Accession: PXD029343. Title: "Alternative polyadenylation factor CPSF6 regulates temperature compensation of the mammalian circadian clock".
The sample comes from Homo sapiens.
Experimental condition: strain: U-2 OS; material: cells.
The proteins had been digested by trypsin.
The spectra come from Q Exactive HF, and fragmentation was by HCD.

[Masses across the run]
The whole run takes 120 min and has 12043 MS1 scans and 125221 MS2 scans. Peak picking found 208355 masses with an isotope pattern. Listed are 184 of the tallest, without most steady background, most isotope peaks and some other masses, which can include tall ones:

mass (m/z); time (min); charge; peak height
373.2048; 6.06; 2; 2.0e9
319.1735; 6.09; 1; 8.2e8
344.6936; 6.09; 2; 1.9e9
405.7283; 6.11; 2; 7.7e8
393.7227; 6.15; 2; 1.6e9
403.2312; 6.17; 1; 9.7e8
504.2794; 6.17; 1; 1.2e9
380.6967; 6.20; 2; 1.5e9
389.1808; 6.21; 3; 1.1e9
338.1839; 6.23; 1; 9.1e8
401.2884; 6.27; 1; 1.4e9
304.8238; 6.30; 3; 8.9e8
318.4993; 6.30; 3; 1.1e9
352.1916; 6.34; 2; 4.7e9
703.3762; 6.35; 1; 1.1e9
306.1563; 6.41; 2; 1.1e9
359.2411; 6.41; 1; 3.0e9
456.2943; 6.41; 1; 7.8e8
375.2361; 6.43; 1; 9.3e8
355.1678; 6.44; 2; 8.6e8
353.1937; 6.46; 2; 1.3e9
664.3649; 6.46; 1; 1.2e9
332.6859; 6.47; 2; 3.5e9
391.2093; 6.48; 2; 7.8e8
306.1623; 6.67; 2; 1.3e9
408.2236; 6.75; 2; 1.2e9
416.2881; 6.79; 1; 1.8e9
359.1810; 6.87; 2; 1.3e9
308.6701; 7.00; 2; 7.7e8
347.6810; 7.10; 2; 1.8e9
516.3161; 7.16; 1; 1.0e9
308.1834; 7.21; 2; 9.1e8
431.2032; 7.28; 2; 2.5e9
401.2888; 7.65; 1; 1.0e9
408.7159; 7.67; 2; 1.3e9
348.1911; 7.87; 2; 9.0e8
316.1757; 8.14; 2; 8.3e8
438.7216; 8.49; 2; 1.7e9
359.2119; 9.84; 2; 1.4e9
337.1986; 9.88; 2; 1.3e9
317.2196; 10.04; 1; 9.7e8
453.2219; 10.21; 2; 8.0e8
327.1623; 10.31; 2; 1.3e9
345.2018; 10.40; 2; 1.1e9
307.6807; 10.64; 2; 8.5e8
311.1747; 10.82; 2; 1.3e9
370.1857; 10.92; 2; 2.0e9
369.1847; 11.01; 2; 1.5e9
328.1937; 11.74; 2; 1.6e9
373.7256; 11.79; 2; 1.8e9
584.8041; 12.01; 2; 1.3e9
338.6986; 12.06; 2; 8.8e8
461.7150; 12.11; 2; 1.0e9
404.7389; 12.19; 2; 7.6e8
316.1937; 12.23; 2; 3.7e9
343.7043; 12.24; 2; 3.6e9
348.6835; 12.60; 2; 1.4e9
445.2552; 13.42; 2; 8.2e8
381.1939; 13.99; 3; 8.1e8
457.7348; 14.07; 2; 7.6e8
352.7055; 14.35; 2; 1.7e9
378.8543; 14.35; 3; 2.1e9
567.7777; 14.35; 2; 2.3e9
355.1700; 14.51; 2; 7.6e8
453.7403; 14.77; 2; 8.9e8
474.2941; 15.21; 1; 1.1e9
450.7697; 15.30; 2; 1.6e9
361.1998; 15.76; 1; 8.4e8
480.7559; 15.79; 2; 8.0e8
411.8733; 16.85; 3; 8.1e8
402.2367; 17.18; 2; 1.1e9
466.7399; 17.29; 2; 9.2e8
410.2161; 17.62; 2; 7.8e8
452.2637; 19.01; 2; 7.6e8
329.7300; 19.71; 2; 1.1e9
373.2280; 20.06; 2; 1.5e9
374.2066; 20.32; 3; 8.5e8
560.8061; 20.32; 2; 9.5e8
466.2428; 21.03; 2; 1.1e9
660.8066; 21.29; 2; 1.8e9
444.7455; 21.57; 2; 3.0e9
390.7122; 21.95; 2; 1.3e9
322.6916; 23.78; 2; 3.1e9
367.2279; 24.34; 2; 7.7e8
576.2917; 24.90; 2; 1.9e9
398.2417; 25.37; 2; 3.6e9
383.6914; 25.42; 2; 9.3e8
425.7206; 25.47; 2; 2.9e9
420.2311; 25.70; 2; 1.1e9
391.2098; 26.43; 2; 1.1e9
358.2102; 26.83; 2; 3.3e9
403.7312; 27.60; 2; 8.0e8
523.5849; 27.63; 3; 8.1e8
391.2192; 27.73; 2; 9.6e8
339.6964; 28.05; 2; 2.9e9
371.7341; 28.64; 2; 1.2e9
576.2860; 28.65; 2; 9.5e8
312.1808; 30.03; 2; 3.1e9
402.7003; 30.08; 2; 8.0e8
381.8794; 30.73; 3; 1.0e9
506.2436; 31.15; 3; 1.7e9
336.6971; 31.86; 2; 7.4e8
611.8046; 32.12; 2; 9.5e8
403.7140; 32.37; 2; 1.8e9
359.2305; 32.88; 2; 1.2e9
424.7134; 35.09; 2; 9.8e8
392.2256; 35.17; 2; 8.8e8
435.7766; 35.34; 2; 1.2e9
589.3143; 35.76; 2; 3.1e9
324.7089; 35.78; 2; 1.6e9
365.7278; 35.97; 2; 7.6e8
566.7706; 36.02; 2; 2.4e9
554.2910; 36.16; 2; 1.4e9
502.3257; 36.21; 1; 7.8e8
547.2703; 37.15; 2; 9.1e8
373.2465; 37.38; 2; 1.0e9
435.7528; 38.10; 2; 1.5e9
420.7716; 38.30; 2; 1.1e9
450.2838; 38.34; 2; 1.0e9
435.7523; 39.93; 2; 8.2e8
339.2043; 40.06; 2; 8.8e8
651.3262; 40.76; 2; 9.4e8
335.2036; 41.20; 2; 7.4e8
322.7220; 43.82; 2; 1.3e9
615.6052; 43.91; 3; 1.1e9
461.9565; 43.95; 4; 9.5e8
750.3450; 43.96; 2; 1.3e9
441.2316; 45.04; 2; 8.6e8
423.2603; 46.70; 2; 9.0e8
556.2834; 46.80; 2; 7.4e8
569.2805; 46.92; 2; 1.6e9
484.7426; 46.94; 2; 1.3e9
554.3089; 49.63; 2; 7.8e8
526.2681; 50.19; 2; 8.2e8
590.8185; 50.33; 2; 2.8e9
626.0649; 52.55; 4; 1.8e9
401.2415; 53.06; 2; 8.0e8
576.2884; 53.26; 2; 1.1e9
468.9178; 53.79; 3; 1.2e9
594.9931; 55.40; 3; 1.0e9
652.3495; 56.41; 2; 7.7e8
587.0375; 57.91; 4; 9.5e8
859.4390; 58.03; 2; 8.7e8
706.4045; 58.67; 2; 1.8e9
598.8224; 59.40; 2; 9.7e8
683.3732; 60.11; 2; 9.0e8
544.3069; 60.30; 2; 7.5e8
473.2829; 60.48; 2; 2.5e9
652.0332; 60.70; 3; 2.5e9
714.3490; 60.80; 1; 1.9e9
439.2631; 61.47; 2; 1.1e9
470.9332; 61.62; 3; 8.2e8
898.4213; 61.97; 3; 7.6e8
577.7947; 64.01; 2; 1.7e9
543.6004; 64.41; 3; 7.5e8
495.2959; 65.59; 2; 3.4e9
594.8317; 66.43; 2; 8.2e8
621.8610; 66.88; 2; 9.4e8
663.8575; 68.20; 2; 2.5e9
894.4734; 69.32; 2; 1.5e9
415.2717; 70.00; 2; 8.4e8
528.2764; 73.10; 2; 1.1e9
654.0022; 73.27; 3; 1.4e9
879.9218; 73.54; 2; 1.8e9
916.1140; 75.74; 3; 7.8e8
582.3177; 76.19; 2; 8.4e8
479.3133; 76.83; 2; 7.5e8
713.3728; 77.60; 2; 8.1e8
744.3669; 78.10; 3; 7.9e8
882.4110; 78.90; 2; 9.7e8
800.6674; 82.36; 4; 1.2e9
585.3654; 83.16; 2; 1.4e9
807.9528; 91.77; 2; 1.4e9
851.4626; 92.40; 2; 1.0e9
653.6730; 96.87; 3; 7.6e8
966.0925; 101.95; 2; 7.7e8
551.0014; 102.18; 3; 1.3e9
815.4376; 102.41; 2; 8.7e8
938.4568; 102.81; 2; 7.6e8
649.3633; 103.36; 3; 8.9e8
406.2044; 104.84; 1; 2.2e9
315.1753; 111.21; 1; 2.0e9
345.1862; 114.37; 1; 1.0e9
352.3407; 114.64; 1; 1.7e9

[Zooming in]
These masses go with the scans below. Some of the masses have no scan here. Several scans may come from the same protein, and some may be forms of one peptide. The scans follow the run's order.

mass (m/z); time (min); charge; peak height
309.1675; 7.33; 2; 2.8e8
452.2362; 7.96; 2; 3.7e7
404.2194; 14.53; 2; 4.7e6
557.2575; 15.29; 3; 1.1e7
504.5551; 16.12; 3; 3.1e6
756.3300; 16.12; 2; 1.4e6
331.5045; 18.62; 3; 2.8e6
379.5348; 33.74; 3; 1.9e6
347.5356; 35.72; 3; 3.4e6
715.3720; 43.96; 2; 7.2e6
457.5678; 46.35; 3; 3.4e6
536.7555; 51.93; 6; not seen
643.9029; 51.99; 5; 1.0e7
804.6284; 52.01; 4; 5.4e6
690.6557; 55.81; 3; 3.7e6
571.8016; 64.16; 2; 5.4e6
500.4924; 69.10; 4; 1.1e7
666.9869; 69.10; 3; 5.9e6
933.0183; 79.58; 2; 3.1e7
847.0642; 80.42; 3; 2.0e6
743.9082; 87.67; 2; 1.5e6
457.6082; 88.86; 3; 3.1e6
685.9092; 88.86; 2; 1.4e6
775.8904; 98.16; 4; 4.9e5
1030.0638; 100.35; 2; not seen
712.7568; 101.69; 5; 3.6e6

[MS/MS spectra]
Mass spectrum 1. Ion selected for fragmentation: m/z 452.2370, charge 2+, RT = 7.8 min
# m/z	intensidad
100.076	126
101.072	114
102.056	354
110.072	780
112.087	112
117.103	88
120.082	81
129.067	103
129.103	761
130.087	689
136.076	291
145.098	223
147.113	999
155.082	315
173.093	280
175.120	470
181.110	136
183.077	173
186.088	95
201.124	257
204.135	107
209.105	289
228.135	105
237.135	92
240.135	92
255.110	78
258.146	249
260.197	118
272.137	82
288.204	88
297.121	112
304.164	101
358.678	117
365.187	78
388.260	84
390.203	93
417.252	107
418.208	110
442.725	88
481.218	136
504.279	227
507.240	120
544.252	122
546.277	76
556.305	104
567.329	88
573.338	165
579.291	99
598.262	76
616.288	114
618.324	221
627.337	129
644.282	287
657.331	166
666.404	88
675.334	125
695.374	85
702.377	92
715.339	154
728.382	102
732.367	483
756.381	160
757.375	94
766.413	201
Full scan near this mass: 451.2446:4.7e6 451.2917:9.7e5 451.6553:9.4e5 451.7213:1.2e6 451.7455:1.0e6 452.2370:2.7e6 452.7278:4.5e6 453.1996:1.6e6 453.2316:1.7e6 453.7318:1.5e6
Shortlist: {"HAQSGYLK": "very likely, 90%"}
From: Syntaxin-16 (STX16, O14662)
Peak annotations: 147.113 y(1), 110.072 imm. H, 129.103 y(1)-H2O, 130.087 y(1)-NH3, 136.076 imm. Y, 209.105 b(2), 644.282 b(6), 766.413 y(7), 481.218 b(5), 181.110 a(2), 260.197 y(2), 616.288 a(6), 101.072 imm. Q, 695.374 y(6)

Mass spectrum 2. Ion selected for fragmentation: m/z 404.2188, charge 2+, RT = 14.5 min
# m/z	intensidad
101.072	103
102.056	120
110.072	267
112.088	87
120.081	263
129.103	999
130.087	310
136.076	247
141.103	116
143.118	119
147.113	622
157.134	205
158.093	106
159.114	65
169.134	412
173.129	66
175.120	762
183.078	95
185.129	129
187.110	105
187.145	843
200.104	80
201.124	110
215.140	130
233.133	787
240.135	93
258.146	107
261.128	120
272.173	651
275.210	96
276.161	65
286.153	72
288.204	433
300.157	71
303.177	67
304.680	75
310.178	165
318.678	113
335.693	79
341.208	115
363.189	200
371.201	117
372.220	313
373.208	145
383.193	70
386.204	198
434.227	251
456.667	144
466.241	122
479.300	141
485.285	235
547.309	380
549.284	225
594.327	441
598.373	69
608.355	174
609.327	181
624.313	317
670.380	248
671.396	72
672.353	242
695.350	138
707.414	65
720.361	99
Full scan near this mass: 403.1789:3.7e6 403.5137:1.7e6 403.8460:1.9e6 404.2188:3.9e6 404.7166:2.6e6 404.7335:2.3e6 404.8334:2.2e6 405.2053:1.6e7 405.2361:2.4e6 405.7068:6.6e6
Shortlist: {"M(ox)ILASEK": "near certain, 99%"}
From: Pre-mRNA-splicing factor ATP-dependent RNA helicase DHX16 (DHX16, O60231)
Peak annotations: 129.103 y(1)-H2O, 233.133 a(2), 147.113 y(1), 547.309 y(5), 372.220 parent-CH4SO^2, 130.087 y(1)-NH3, 434.227 y(4), 363.189 y(3), 102.056 imm. E, 261.128 b(2), 258.146 y(2)-H2O

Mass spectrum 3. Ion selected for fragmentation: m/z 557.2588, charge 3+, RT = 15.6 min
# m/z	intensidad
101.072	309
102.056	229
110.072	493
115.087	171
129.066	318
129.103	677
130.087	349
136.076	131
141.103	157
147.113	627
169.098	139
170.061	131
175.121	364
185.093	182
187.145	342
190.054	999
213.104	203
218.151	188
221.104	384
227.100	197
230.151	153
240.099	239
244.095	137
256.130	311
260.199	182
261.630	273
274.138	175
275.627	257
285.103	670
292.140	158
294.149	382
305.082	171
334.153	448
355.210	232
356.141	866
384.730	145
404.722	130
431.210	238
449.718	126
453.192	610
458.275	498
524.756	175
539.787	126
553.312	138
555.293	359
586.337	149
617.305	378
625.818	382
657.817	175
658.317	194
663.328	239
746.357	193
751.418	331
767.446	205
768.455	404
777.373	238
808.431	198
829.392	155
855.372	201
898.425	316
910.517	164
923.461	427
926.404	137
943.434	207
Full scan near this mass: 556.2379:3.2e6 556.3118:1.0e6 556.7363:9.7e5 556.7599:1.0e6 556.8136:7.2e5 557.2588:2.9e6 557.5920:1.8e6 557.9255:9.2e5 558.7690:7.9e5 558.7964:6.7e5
Shortlist: {"M(ox)HAPPINM(diox)ESVHMK": "likely, 75%", "M(ox)HAPPINMESVHM(diox)K": "long shot, 10%"}
Too few site-determining ions to place the modification firmly.
From: Coatomer subunit delta (ARCN1, P48444)
Peak annotations for the leading candidate: 356.141 b(3), 129.103 y(1)-H2O, 285.103 b(2), 147.113 y(1), 453.192 b(4), 110.072 imm. H, 221.104 b(2)-CH4SO, 130.087 y(1)-NH3, 275.627 b(5)^2, 663.328 b(6), 777.373 b(7), 102.056 imm. E, 227.100 b(4)^2, 658.317 y(11)^2 13C, 657.817 y(11)^2, 292.140 b(3)-CH4SO

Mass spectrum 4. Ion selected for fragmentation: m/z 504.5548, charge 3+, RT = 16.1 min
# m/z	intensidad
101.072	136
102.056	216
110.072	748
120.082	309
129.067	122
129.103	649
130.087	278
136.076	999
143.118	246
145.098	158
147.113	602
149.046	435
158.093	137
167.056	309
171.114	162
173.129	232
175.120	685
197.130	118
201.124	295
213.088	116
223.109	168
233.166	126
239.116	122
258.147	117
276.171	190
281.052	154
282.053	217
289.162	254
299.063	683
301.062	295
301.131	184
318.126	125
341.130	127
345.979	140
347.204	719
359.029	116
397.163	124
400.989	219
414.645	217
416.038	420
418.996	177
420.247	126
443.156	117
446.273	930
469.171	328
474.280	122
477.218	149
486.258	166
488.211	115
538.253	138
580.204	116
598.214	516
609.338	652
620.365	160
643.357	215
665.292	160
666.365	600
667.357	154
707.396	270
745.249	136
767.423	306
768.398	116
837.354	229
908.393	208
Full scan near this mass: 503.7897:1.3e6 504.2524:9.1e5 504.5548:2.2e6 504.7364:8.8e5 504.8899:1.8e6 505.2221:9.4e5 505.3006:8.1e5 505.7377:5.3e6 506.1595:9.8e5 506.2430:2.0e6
Shortlist: {"HTDDEM(ox)TGYVATR": "near certain, 99%"}
From: Mitogen-activated protein kinase 14 (MAPK14, Q16539)
Peak annotations: 136.076 imm. Y, 446.273 y(4), 110.072 imm. H, 347.204 y(3), 175.120 y(1), 609.338 y(5), 666.365 y(6), 598.214 b(5), 469.171 b(4), 143.118 internal VA-CO, 414.645 b(7)-H2O^2, 102.056 imm. E, 276.171 y(2), 171.114 internal VA, 158.093 y(1)-NH3, 745.249 b(6), 239.116 b(2), 443.156 b(8)-H2O^2, 580.204 b(5)-H2O

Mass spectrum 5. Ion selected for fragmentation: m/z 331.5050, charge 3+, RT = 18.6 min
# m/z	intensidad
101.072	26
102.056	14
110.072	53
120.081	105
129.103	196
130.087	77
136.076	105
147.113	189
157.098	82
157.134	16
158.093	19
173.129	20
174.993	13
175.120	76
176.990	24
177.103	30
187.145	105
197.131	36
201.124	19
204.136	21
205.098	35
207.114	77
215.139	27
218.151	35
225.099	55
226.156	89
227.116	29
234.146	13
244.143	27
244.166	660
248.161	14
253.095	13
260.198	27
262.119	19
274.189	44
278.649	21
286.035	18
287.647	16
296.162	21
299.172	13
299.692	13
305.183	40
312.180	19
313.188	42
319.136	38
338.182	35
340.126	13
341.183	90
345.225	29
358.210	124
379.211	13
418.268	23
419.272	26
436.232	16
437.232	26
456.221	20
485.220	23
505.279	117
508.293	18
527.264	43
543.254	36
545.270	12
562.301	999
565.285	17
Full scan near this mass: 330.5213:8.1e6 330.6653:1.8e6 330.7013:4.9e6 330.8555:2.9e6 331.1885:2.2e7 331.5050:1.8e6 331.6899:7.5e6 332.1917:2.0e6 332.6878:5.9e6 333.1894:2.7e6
Shortlist: {"SHLM(ox)YAVR": "very likely, 90%"}
From: TSC22 domain family protein 1 (TSC22D1, Q15714) (or a close relative)
Peak annotations: 136.076 imm. Y, 175.120 y(1), 225.099 b(2), 110.072 imm. H, 274.189 y(2), 338.182 b(3), 345.225 y(3), 485.220 b(4), 158.093 y(1)-NH3, 508.293 y(4)

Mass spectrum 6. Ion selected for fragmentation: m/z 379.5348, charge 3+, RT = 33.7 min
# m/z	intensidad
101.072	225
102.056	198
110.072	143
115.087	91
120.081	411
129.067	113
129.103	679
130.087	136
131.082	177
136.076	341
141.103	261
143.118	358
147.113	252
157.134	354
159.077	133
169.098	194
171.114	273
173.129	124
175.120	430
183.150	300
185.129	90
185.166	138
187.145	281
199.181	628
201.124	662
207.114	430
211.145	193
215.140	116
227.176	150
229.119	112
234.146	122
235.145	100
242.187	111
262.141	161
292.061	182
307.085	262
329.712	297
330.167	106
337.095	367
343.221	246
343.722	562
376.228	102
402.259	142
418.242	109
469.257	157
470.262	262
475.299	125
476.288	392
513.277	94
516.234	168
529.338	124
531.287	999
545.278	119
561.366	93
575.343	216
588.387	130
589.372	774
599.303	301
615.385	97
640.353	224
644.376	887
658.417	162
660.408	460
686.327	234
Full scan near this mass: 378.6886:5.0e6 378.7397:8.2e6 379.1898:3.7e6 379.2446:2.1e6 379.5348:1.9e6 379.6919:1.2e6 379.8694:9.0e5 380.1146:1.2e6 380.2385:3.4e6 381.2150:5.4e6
Shortlist: {"SFVYGSHLAR": "toss-up, 60%", "GTERTVVMDK selected as M+1": "long shot, 10%"}
More than one peptide fits the precursor and some of the fragments.
From: Zinc finger protein 316 (ZNF316, A6NFI3), if the peptide is right
Peak annotations for the leading candidate: 207.114 a(2), 175.120 y(1), 120.081 imm. F, 136.076 imm. Y, 640.353 y(6), 110.072 imm. H

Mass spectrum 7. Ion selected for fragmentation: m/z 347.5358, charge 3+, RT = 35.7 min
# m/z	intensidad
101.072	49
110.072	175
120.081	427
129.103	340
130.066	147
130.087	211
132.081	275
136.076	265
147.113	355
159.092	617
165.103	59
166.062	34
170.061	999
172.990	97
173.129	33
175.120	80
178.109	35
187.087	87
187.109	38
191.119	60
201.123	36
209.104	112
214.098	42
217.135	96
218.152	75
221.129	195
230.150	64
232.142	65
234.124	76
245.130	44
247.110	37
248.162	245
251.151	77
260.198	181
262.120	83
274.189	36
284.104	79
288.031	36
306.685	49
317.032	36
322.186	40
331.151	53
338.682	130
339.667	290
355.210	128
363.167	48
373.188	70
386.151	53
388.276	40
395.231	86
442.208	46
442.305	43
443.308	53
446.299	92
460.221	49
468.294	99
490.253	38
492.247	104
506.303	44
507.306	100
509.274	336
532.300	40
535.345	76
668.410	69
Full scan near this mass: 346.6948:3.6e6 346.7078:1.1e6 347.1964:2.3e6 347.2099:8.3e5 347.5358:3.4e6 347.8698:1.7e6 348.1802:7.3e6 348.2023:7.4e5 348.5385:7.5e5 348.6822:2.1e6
Shortlist: {"PFQSIIHAK": "near certain, 99%"}
From: Mitogen-activated protein kinase 14 (MAPK14, Q16539)
Peak annotations: 120.081 imm. F, 147.113 y(1), 129.103 y(1)-H2O, 130.087 y(1)-NH3, 110.072 imm. H, 355.210 y(3), 468.294 y(4), 217.135 a(2), 218.152 y(2), 373.188 b(3), 668.410 y(6), 460.221 b(4), 101.072 imm. Q, 363.167 internal FQS, 442.208 b(4)-H2O, 245.130 b(2), 322.186 internal IHA, 201.123 y(2)-NH3, 178.109 y(3)^2

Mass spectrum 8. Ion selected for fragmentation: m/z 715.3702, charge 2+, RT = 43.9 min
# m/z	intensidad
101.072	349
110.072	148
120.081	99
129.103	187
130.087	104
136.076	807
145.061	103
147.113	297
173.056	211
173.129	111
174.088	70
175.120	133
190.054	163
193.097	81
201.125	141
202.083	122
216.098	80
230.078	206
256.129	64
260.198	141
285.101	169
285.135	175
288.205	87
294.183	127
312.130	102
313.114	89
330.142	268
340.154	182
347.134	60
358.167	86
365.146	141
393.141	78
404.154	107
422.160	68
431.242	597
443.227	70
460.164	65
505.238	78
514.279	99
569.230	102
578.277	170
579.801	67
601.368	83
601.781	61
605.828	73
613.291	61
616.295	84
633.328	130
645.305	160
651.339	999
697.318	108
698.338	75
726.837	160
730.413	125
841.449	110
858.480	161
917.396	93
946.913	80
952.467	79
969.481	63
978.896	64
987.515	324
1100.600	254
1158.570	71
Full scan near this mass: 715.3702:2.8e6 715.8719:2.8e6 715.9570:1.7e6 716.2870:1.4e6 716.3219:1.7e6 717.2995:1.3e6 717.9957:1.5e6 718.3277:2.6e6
Shortlist: {"NSQLEQENNLLK": "near certain, 99%"}
From: TSC22 domain family protein 1 (TSC22D1, Q15714)
Peak annotations: 101.072 imm. Q, 987.515 y(8), 147.113 y(1), 330.142 b(3), 1100.600 y(9), 129.103 y(1)-H2O, 858.480 y(7), 260.198 y(2), 730.413 y(6), 202.083 b(2), 841.449 y(7)-NH3, 130.087 y(1)-NH3, 312.130 b(3)-H2O, 313.114 b(3)-NH3, 601.368 y(5), 605.828 y(10)-H2O^2, 174.088 a(2), 443.227 b(4)

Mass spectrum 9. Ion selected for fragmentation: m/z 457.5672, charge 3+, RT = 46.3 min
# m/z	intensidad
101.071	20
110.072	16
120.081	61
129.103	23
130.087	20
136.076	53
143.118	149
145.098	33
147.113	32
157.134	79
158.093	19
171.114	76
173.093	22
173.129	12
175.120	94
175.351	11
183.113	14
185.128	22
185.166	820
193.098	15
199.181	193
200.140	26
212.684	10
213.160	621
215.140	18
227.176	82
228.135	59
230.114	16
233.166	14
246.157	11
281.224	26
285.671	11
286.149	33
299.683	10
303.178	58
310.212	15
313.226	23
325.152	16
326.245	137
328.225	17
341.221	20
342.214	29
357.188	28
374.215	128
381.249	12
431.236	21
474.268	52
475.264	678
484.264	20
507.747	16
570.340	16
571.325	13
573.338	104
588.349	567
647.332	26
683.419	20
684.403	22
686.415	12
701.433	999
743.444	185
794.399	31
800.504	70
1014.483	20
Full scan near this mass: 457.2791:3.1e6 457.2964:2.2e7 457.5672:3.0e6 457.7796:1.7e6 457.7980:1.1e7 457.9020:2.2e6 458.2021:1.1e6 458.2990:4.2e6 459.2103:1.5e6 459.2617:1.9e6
Shortlist: {"AITAGYFYHTAR": "very likely, 90%"}
From: Pre-mRNA-splicing factor ATP-dependent RNA helicase DHX16 (DHX16, O60231)
Peak annotations: 175.120 y(1), 157.134 a(2), 120.081 imm. F, 136.076 imm. Y, 794.399 y(6), 647.332 y(5), 185.128 b(2), 484.264 y(4), 1014.483 y(8), 158.093 y(1)-NH3, 110.072 imm. H, 507.747 y(8)^2, 246.157 y(2)
Likely also present: AVGIVGIER, charge 2, m/z 457.28; its peaks: 171.114 b(2), 228.135 b(3), 341.221 b(4), 474.268 y(4), 573.338 y(5), 743.444 y(7)

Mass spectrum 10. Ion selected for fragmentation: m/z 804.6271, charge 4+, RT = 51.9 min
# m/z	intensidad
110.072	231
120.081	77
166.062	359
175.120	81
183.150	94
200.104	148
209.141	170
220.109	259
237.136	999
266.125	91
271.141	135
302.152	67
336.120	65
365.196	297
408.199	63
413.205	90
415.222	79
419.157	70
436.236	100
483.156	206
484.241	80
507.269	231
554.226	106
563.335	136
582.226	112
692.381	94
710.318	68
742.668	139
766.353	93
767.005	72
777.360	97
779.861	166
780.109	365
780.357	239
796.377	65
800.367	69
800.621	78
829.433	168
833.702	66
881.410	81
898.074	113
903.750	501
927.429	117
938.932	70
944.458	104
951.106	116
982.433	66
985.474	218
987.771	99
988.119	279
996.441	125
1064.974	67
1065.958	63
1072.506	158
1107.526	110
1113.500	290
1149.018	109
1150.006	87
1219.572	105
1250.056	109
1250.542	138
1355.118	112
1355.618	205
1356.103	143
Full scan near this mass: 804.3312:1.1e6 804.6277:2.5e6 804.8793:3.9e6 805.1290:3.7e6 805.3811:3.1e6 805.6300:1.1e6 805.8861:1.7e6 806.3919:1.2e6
Shortlist: {"VHQAAPLSDAPHDDAHGNFQYDHEAFLGR": "near certain, 99%"}
From: Reticulocalbin-3 (RCN3, Q96D15)
Peak annotations: 237.136 b(2), 903.750 y(24)^3, 780.109 y(28)^4 13C, 365.196 b(3), 1113.500 y(19)^2, 780.357 y(28)^4 13C2, 110.072 imm. H, 507.269 b(5), 1355.618 y(24)^2 13C, 209.141 a(2), 829.433 y(7), 779.861 y(28)^4, 1072.506 parent^3, 200.104 internal QA, 742.668 y(19)^3, 563.335 y(5), 271.141 internal QAA, 996.441 y(17)^2, 927.429 y(25)^3, 951.106 y(26)^3, 1355.118 y(24)^2, 1107.526 y(9), 1250.056 y(22)^2, 1149.018 y(20)^2, 554.226 internal FQYD, 944.458 y(8), 436.236 b(4), 777.360 y(13)^2, 692.381 y(6), 766.353 y(20)^3, 266.125 internal HQ, 413.205 internal PLSD, 881.410 y(15)^2, 175.120 y(1), 484.241 internal PLSDA, 415.222 y(7)^2, 800.621 parent-NH3^4 13C, 120.081 imm. F, 938.932 y(16)^2, 800.367 parent-NH3^4, 710.318 y(18)^3, 1064.974 y(18)^2, 982.433 b(19)-NH3^2, 833.702 y(22)^3, 408.199 internal HQAA

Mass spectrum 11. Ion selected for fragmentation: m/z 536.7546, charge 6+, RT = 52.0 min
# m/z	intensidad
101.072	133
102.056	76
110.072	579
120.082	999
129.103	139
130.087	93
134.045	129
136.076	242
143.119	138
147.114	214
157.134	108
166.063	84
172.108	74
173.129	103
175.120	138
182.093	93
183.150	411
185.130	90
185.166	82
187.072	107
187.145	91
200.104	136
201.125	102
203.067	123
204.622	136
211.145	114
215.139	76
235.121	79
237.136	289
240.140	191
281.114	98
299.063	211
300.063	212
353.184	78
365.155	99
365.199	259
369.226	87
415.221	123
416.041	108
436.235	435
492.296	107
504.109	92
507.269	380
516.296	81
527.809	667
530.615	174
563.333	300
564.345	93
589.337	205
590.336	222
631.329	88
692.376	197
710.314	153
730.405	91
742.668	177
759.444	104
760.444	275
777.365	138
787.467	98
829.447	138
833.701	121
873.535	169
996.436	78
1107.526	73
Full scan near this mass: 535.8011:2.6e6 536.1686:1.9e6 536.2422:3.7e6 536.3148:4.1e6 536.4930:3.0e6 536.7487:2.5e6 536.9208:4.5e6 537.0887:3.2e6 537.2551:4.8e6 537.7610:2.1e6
Same neutral mass as scan 10, at another charge and at about the same time. Shared peaks include scan 10's y(6), y(7)^2, y(9), y(13)^2, y(17)^2, y(18)^3, y(19)^3 and y(22)^3.
Shortlist: {"VHQAAPLSDAPHDDAHGNFQYDHEAFLGR": "near certain, 99%"}
From: Reticulocalbin-3 (RCN3, Q96D15)
Peak annotations: 120.082 imm. F, 110.072 imm. H, 436.235 b(4), 183.150 internal PL-CO, 507.269 b(5), 563.333 y(5), 237.136 b(2), 365.199 b(3), 136.076 imm. Y, 692.376 y(6), 742.668 y(19)^3, 710.314 y(18)^3, 175.120 y(1), 777.365 y(13)^2, 200.104 internal QA, 101.072 imm. Q, 203.067 internal SD, 415.221 y(7)^2, 833.701 y(22)^3, 211.145 internal PL, 187.072 internal DA, 492.296 y(4), 173.129 internal LS-CO, 201.125 internal LS, 235.121 internal PH, 996.436 y(17)^2, 102.056 imm. E, 172.108 internal QA-CO, 1107.526 y(9)

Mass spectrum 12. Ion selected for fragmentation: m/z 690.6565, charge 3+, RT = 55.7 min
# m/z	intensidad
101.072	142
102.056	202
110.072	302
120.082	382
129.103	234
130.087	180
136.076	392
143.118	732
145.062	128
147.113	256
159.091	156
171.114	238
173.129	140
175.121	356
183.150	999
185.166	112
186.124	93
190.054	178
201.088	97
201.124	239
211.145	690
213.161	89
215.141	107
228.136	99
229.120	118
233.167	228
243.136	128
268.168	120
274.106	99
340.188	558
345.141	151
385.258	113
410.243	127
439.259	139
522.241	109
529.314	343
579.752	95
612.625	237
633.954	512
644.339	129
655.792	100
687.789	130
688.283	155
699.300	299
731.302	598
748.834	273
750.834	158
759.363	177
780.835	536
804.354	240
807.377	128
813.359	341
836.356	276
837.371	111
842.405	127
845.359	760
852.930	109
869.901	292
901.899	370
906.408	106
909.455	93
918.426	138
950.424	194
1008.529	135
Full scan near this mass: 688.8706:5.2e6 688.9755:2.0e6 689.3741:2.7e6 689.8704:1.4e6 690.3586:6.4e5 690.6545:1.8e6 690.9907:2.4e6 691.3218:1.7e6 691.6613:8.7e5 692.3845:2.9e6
Shortlist: {"GLPLEVSSEDHM(ox)DDGSPIR": "near certain, 99%"}
From: 5-oxoprolinase (OPLAH, O14841)
Peak annotations: 845.359 y(15)^2, 143.118 a(2), 731.302 y(13)^2, 340.188 internal PLE, 780.835 y(14)^2, 633.954 y(17)^3, 901.899 y(16)^2, 175.121 y(1), 529.314 y(5), 813.359 y(15)-CH4SO^2, 110.072 imm. H, 699.300 y(13)-CH4SO^2, 869.901 y(16)-CH4SO^2, 836.356 y(15)-H2O^2, 748.834 y(14)-CH4SO^2, 171.114 b(2), 102.056 imm. E, 950.424 y(17)^2, 759.363 y(7), 439.259 internal PLEV, 918.426 y(17)-CH4SO^2, 687.789 y(12)^2, 644.339 y(6), 842.405 y(8)-CH4SO, 268.168 b(3), 385.258 y(3), 522.241 y(9)^2, 906.408 y(8), 655.792 y(12)-CH4SO^2, 228.136 y(4)-NH3^2, 579.752 y(10)^2

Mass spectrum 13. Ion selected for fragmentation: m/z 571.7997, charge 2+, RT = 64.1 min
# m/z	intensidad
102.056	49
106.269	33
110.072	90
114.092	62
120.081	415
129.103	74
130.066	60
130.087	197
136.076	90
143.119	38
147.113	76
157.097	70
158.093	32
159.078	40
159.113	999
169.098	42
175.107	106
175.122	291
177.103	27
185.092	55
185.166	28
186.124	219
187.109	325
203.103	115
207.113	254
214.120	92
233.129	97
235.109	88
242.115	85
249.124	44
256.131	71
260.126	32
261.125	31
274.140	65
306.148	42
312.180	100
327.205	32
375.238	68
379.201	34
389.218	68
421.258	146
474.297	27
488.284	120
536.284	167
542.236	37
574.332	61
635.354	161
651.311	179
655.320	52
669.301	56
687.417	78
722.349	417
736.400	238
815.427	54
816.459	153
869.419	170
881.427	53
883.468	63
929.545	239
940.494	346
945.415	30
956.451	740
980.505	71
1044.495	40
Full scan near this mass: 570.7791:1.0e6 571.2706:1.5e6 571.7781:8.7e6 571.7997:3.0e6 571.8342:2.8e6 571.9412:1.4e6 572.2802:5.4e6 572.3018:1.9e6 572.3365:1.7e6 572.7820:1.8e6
Shortlist: {"TTGFTFVVDR": "near certain, 99%"}
From: Lysocardiolipin acyltransferase 1 (LCLAT1, Q6UWP7)
Peak annotations: 120.081 imm. F, 940.494 y(8), 175.122 y(1), 736.400 y(6), 635.354 y(5), 488.284 y(4), 203.103 b(2), 175.107 a(2), 242.115 b(3)-H2O, 389.218 y(3), 883.468 y(7), 185.092 b(2)-H2O, 655.320 b(6), 306.148 internal TGF, 260.126 b(3), 158.093 y(1)-NH3
Likely also present: NVLELSNVVR, charge 2, m/z 571.83; its peaks: 214.120 b(2), 327.205 b(3), 574.332 y(5), 687.417 y(6), 816.459 y(7), 929.545 y(8)

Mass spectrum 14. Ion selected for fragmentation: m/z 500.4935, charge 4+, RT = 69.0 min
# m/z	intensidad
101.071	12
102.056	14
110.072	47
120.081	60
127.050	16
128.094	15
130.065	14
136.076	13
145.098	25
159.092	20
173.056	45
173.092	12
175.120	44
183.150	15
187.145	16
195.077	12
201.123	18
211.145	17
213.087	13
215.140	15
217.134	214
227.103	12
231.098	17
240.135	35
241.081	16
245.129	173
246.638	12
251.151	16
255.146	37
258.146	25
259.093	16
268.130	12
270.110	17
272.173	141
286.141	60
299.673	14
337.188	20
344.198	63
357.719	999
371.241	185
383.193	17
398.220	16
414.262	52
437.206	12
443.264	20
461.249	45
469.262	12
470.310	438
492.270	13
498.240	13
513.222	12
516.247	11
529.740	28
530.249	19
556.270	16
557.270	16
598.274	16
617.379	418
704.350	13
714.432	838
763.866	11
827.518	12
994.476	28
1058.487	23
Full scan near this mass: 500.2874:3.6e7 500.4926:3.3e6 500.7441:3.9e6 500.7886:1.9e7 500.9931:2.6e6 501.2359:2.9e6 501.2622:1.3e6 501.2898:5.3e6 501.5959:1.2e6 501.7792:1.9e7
Shortlist: {"EELTAFLHPEEFPHM(ox)R": "very likely, 90%"}
From: Reticulocalbin-3 (RCN3, Q96D15)
Peak annotations: 120.081 imm. F, 110.072 imm. H, 175.120 y(1), 994.476 y(8)-CH4SO, 529.740 y(8)^2, 1058.487 y(8), 231.098 a(2), 241.081 b(2)-H2O, 259.093 b(2), 598.274 y(9)^2, 556.270 y(4), 102.056 a(1), 492.270 y(4)-CH4SO, 763.866 y(12)^2

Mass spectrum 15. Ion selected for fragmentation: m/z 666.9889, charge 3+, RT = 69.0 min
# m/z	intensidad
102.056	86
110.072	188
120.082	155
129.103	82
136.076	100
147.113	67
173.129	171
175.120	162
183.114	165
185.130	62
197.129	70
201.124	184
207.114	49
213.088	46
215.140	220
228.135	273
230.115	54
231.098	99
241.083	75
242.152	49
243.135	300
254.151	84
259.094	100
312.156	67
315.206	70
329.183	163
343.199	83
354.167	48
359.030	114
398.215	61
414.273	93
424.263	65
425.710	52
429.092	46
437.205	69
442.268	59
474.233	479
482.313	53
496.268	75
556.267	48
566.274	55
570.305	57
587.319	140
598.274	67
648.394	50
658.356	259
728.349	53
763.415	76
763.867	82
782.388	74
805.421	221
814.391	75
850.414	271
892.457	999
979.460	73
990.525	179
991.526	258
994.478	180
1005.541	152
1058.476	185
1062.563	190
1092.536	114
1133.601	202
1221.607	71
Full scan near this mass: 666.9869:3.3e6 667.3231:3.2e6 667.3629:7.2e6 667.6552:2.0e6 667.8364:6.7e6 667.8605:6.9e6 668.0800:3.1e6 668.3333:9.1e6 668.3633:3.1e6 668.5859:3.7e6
The same neutral mass as scan 14, at another charge and at about the same time. The peaks in common include that scan's b(2), y(1), y(4), y(8), y(9)^2 and y(12)^2.
Shortlist: {"EELTAFLHPEEFPHM(ox)R": "near certain, 99%"}
From: Reticulocalbin-3 (RCN3, Q96D15)
Peak annotations: 110.072 imm. H, 1058.476 y(8), 994.478 y(8)-CH4SO, 175.120 y(1), 120.082 imm. F, 259.094 b(2), 231.098 a(2), 102.056 a(1), 763.867 y(12)^2, 814.391 y(13)^2, 241.083 b(2)-H2O, 782.388 y(13)-CH4SO^2, 598.274 y(9)^2, 566.274 y(9)-CH4SO^2, 728.349 y(11)^2, 354.167 b(3)-H2O, 556.267 y(4)
Likely also present: VTAGISFAIPSDR, charge 2, m/z 667.36; its peaks: 201.124 b(2), 329.183 b(4), 442.268 b(5), 474.233 y(4), 587.319 y(5), 658.356 y(6), 805.421 y(7), 892.457 y(8), 1005.541 y(9), 1062.563 y(10), 1133.601 y(11)

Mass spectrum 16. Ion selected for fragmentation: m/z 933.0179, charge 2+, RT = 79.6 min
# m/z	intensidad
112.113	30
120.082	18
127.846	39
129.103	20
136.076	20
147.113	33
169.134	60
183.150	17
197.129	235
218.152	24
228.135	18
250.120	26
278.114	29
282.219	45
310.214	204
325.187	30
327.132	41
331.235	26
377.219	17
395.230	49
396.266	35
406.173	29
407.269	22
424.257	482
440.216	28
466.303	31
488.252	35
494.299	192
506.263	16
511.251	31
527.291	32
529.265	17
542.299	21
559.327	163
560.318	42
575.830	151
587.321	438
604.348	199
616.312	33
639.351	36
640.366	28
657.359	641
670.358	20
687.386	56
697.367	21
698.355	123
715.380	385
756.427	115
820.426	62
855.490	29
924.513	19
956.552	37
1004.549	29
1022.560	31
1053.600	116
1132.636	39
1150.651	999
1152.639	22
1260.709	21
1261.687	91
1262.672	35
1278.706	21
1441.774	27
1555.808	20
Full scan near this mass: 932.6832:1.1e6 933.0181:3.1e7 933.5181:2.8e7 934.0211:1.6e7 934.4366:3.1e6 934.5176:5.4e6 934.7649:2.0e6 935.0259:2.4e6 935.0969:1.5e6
Shortlist: no confident match

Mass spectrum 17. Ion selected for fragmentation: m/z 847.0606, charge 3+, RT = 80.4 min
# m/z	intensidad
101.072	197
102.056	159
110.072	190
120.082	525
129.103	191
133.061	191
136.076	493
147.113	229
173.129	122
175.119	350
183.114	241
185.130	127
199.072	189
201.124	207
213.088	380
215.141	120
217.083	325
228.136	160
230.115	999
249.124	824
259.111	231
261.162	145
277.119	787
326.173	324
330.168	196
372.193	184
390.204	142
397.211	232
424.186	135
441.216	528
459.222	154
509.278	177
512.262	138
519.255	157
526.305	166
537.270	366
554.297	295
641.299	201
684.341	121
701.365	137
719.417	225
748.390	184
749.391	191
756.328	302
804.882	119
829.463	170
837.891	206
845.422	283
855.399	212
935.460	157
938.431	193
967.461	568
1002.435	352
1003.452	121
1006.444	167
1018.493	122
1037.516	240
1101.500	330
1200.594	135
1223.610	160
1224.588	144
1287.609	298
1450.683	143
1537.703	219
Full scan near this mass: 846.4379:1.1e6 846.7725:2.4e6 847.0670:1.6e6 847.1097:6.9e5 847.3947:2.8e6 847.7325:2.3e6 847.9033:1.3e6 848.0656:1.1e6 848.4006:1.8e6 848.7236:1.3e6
Shortlist: {"EFLSEPDLASYSVVM(ox)VDEAHER": "near certain, 99%"}
From: Pre-mRNA-splicing factor ATP-dependent RNA helicase DHX16 (DHX16, O60231)
Peak annotations: 249.124 a(2), 277.119 b(2), 967.461 y(17)^2, 441.216 y(3), 120.082 imm. F, 136.076 imm. Y, 213.088 internal PD, 1002.435 y(8), 175.119 y(1), 1101.500 y(9), 217.083 internal SE, 326.173 internal PDL, 756.328 y(6), 1287.609 y(11), 183.114 internal LS-H2O, 397.211 internal PDLA, 259.111 b(2)-H2O, 1537.703 y(13), 855.399 y(7), 201.124 internal LS, 641.299 y(5), 330.168 internal LSE, 938.431 y(8)-CH4SO, 110.072 imm. H, 199.072 internal SE-H2O, 372.193 b(3)-H2O, 1223.610 y(11)-CH4SO, 102.056 a(1), 935.460 y(17)-CH4SO^2, 459.222 b(4)-H2O, 261.162 internal FL, 1450.683 y(12), 390.204 b(3), 512.262 y(4), 424.186 y(3)-NH3, 185.130 internal LA, 173.129 internal LS-CO, 804.882 y(14)^2

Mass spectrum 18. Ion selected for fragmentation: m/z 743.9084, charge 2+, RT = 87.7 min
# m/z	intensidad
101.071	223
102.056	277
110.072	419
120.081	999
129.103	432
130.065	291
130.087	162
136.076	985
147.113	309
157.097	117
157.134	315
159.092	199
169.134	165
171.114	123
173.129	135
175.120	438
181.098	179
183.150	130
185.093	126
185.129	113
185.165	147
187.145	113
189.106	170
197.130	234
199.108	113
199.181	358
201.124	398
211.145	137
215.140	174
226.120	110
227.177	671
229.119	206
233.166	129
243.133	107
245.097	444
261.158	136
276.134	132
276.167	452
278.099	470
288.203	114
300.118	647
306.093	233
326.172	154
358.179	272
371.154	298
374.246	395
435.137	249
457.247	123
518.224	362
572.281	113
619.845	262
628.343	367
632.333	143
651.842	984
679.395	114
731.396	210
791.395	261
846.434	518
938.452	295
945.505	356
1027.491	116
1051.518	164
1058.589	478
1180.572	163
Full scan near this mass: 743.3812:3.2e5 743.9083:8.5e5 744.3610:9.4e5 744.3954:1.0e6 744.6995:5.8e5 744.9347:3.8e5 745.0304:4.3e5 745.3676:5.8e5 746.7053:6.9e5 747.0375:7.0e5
Shortlist: {"AIPM(ox)LVDVLQDTR": "near certain, 99%"}
From: Deoxyhypusine hydroxylase (DOHH, Q9BU89)
Peak annotations: 651.842 y(11)^2, 846.434 y(7), 1058.589 y(9), 276.167 y(2), 175.120 y(1), 945.505 y(8), 157.134 a(2), 358.179 internal IPM(ox), 619.845 y(11)-CH4SO^2, 101.071 imm. Q, 632.333 y(5), 457.247 internal PM(ox)LV, 185.129 b(2)

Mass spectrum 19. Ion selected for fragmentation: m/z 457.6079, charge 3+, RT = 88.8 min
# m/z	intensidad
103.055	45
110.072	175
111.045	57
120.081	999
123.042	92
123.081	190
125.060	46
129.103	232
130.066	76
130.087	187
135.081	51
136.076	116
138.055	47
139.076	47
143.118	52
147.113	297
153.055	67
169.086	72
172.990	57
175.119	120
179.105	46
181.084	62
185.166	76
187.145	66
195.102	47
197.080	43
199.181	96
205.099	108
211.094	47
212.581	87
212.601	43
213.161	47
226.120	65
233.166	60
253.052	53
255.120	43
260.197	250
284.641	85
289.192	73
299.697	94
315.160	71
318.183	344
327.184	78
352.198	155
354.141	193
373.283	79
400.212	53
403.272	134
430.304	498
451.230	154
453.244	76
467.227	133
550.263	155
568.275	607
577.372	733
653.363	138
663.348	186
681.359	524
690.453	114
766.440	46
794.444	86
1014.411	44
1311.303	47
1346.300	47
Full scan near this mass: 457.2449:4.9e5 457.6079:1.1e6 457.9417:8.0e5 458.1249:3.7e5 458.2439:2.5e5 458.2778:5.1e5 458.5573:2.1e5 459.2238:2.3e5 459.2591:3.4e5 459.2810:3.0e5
Shortlist: {"TLHTDILFGLIK": "near certain, 99%"}
From: Pre-mRNA-splicing factor ATP-dependent RNA helicase DHX16 (DHX16, O60231)
Peak annotations: 120.081 imm. F, 577.372 y(5), 568.275 b(5), 681.359 b(6), 430.304 y(4), 318.183 internal LFG, 147.113 y(1), 260.197 y(2), 129.103 y(1)-H2O, 354.141 internal HTD, 130.087 y(1)-NH3, 663.348 b(6)-H2O, 110.072 imm. H, 352.198 b(3), 550.263 b(5)-H2O, 653.363 a(6), 467.227 internal LHTD, 690.453 y(6), 205.099 internal FG, 794.444 b(7), 284.641 b(5)^2, 373.283 y(3), 453.244 b(4), 289.192 y(5)^2, 187.145 y(3)^2

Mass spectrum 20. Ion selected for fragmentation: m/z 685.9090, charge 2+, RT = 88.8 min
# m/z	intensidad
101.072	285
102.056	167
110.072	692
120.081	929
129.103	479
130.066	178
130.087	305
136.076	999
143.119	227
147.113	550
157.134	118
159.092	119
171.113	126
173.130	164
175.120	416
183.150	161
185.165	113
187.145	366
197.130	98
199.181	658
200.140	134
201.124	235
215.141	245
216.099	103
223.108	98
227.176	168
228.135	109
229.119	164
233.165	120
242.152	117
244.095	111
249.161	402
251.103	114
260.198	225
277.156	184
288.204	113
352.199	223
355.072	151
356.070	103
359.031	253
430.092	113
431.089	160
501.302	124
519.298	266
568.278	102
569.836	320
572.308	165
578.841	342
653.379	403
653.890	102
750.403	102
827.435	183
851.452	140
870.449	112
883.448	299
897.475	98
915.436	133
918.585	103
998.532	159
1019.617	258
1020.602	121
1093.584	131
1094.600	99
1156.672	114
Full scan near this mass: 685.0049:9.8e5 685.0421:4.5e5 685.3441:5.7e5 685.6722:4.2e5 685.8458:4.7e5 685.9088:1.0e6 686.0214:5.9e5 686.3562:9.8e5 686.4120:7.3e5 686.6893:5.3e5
The same neutral mass as scan 19, in a different charge state and at about the same time. Recurring here: scan 19's b(3), b(5), y(1) and y(2).
Shortlist: {"TLHTDILFGLIK": "near certain, 99%"}
From: Pre-mRNA-splicing factor ATP-dependent RNA helicase DHX16 (DHX16, O60231)
Peak annotations: 120.081 imm. F, 110.072 imm. H, 147.113 y(1), 129.103 y(1)-H2O, 187.145 a(2), 578.841 y(10)^2, 569.836 y(10)-H2O^2, 130.087 y(1)-NH3, 1019.617 y(9), 215.141 b(2), 260.198 y(2), 352.199 b(3), 998.532 b(9), 501.302 y(9)-H2O^2, 1156.672 y(10), 568.278 b(5), 197.130 b(2)-H2O

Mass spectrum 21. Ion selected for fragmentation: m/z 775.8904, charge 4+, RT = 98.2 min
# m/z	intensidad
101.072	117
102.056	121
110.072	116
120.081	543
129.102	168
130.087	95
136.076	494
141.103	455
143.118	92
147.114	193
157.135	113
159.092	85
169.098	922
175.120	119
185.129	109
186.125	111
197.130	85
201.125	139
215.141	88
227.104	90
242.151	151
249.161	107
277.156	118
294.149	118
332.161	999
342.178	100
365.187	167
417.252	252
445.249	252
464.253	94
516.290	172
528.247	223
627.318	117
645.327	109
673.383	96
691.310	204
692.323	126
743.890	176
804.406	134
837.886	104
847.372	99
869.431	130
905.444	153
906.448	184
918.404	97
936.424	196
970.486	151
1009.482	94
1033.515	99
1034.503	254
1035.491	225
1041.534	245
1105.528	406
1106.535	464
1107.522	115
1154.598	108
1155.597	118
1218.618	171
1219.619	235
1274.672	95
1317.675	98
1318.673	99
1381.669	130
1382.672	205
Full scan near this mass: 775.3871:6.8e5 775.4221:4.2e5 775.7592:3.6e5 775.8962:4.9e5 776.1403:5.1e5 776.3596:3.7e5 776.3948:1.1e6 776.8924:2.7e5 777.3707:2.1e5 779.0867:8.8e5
Shortlist: {"APGFGGFGSSAVSGGSTAAM(ox)ITETIIETDKPK": "toss-up, 60%"}
From: Coatomer subunit delta (ARCN1, P48444), if the peptide is right
Peak annotations: 332.161 internal AM(ox)I, 169.098 b(2), 120.081 imm. F, 141.103 a(2), 1035.491 b(12), 691.310 b(8), 936.424 b(11), 147.114 y(1), 129.102 y(1)-H2O, 102.056 imm. E, 1033.515 y(20)^2, 847.372 b(10)-H2O, 918.404 b(11)-H2O, 130.087 y(1)-NH3, 1274.672 y(11)

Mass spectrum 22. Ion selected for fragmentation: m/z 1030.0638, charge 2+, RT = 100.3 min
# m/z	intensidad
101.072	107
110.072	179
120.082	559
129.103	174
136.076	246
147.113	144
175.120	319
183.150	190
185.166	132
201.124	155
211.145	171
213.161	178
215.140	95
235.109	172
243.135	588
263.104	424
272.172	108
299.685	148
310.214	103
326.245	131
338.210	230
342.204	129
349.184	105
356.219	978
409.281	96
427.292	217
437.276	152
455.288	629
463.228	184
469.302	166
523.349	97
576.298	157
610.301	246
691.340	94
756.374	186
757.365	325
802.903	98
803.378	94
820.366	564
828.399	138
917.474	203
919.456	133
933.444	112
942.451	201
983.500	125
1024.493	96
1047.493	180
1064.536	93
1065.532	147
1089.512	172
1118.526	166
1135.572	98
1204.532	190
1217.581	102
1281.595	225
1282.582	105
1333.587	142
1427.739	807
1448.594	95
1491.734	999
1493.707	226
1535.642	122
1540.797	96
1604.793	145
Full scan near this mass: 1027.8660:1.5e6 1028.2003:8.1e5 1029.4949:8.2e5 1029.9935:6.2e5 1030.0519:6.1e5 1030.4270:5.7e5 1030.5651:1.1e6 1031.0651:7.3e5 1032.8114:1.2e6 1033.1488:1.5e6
Shortlist: {"ELLVLPIYANLPSDM(ox)QAR": "very likely, 90%"}
From: Pre-mRNA-splicing factor ATP-dependent RNA helicase DHX16 (DHX16, O60231)
Peak annotations: 1491.734 y(13), 356.219 b(3), 1427.739 y(13)-CH4SO, 455.288 b(4), 243.135 b(2), 820.366 y(7), 175.120 y(1), 136.076 imm. Y, 338.210 b(3)-H2O, 1281.595 y(11), 427.292 a(4), 183.150 internal LP-CO, 1047.493 y(9), 213.161 internal LV, 235.109 internal YA, 211.145 internal LP, 1118.526 y(10), 437.276 b(4)-H2O, 185.166 internal LV-CO, 326.245 internal LLV, 983.500 y(9)-CH4SO, 933.444 y(8), 101.072 imm. Q, 310.214 internal VLP, 215.140 a(2)
Likely also present: FDFDSDEDFNAFFNSSR, charge 2, m/z 1030.43; its peaks: 263.104 b(2), 349.184 y(3), 463.228 y(4), 610.301 y(5), 757.365 y(6), 828.399 y(7), 942.451 y(8), 1089.512 y(9), 1333.587 y(11), 1535.642 y(13)

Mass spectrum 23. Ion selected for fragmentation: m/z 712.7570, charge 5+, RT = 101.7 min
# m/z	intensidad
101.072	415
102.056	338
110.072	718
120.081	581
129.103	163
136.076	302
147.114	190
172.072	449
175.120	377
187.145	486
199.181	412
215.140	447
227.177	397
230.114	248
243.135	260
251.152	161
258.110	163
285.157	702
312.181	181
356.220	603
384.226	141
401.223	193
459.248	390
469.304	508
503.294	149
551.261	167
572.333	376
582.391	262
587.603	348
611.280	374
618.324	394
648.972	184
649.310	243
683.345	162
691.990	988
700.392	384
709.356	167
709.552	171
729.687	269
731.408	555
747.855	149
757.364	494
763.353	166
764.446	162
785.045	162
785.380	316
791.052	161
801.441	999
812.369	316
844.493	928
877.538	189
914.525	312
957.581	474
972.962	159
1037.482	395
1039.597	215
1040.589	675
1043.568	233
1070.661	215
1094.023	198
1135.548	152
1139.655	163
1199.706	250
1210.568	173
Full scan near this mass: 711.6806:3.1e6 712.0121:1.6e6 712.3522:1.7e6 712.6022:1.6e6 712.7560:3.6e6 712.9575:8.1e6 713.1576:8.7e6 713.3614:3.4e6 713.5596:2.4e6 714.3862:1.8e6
Shortlist: {"HLNRPTLDDSSEEEHAIEITTQEITQLFHR": "near certain, 99%"}
From: Syntaxin-16 (STX16, O14662)
Peak annotations: 801.441 y(6), 691.990 b(18)^3, 110.072 imm. H, 356.220 internal IEI, 120.081 imm. F, 187.145 internal TL-CO, 215.140 internal TL, 101.072 imm. Q, 1037.482 b(18)^2, 459.248 y(3), 700.392 y(5), 175.120 y(1), 572.333 y(4), 611.280 b(16)^3, 587.603 b(15)^3, 102.056 imm. E, 812.369 b(14)^2, 914.525 y(7), 729.687 b(19)^3, 243.135 internal IE, 230.114 internal TQ, 649.310 b(17)^3 13C, 1043.568 y(8), 1094.023 b(19)^2, 401.223 y(6)^2, 648.972 b(17)^3, 312.181 y(2), 709.552 parent-NH3^5 13C, 709.356 parent-NH3^5, 258.110 internal QE, 251.152 b(2), 972.962 b(17)^2, 1135.548 b(20)-H2O^2, 747.855 b(13)^2

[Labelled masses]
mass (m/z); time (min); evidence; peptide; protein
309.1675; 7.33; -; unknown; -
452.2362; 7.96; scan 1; HAQSGYLK; STX16
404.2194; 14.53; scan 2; M(ox)ILASEK; DHX16
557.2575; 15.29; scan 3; M(ox)HAPPINM(diox)ESVHMK (site uncertain); ARCN1
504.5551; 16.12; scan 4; HTDDEM(ox)TGYVATR; MAPK14
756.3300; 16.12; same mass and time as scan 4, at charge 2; HTDDEM(ox)TGYVATR; MAPK14
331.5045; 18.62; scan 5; SHLM(ox)YAVR; TSC22D1 (or a close relative)
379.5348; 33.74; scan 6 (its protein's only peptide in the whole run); SFVYGSHLAR (uncertain); ZNF316, if the peptide is right (rests on one peptide)
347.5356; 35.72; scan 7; PFQSIIHAK; MAPK14
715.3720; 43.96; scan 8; NSQLEQENNLLK; TSC22D1
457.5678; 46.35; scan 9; AITAGYFYHTAR; DHX16
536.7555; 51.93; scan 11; VHQAAPLSDAPHDDAHGNFQYDHEAFLGR; RCN3
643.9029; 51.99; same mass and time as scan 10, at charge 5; VHQAAPLSDAPHDDAHGNFQYDHEAFLGR; RCN3
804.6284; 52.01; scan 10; VHQAAPLSDAPHDDAHGNFQYDHEAFLGR; RCN3
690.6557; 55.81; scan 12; GLPLEVSSEDHM(ox)DDGSPIR; OPLAH
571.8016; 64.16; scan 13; TTGFTFVVDR; LCLAT1
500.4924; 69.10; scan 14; EELTAFLHPEEFPHM(ox)R; RCN3
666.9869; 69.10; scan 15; EELTAFLHPEEFPHM(ox)R; RCN3
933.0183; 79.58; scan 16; unknown; -
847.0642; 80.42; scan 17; EFLSEPDLASYSVVM(ox)VDEAHER; DHX16
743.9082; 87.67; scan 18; AIPM(ox)LVDVLQDTR; DOHH
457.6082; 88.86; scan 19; TLHTDILFGLIK; DHX16
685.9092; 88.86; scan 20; TLHTDILFGLIK; DHX16
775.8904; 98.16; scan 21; APGFGGFGSSAVSGGSTAAM(ox)ITETIIETDKPK (uncertain); ARCN1, if the peptide is right
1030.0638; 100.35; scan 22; ELLVLPIYANLPSDM(ox)QAR; DHX16
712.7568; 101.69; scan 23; HLNRPTLDDSSEEEHAIEITTQEITQLFHR; STX16

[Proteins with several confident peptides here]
- Scans 1 and 23: 2 peptides of Syntaxin-16 (STX16, O14662). These scans cover residues 106-135 and 178-185 of its 325 residues.
- Scans 2, 9, 17, 19, 20 and 22: 5 peptides of Pre-mRNA-splicing factor ATP-dependent RNA helicase DHX16 (DHX16, O60231). These scans cover residues 504-537, 641-658, 827-833 and 942-953 of its 1041 residues.
- Scans 4 and 7: 2 peptides of Mitogen-activated protein kinase 14 (MAPK14, Q16539). These scans cover residues 58-66 and 174-186 of its 360 residues.
- Scans 5 and 8: 2 peptides of TSC22 domain family protein 1 (TSC22D1, Q15714). These scans cover residues 993-1000 and 1017-1028 of its 1073 residues. 1 of the peptides could also come from a close relative.
- Scans 10, 11, 14 and 15: 2 peptides of Reticulocalbin-3 (RCN3, Q96D15). These scans cover residues 34-62 and 186-201 of its 328 residues.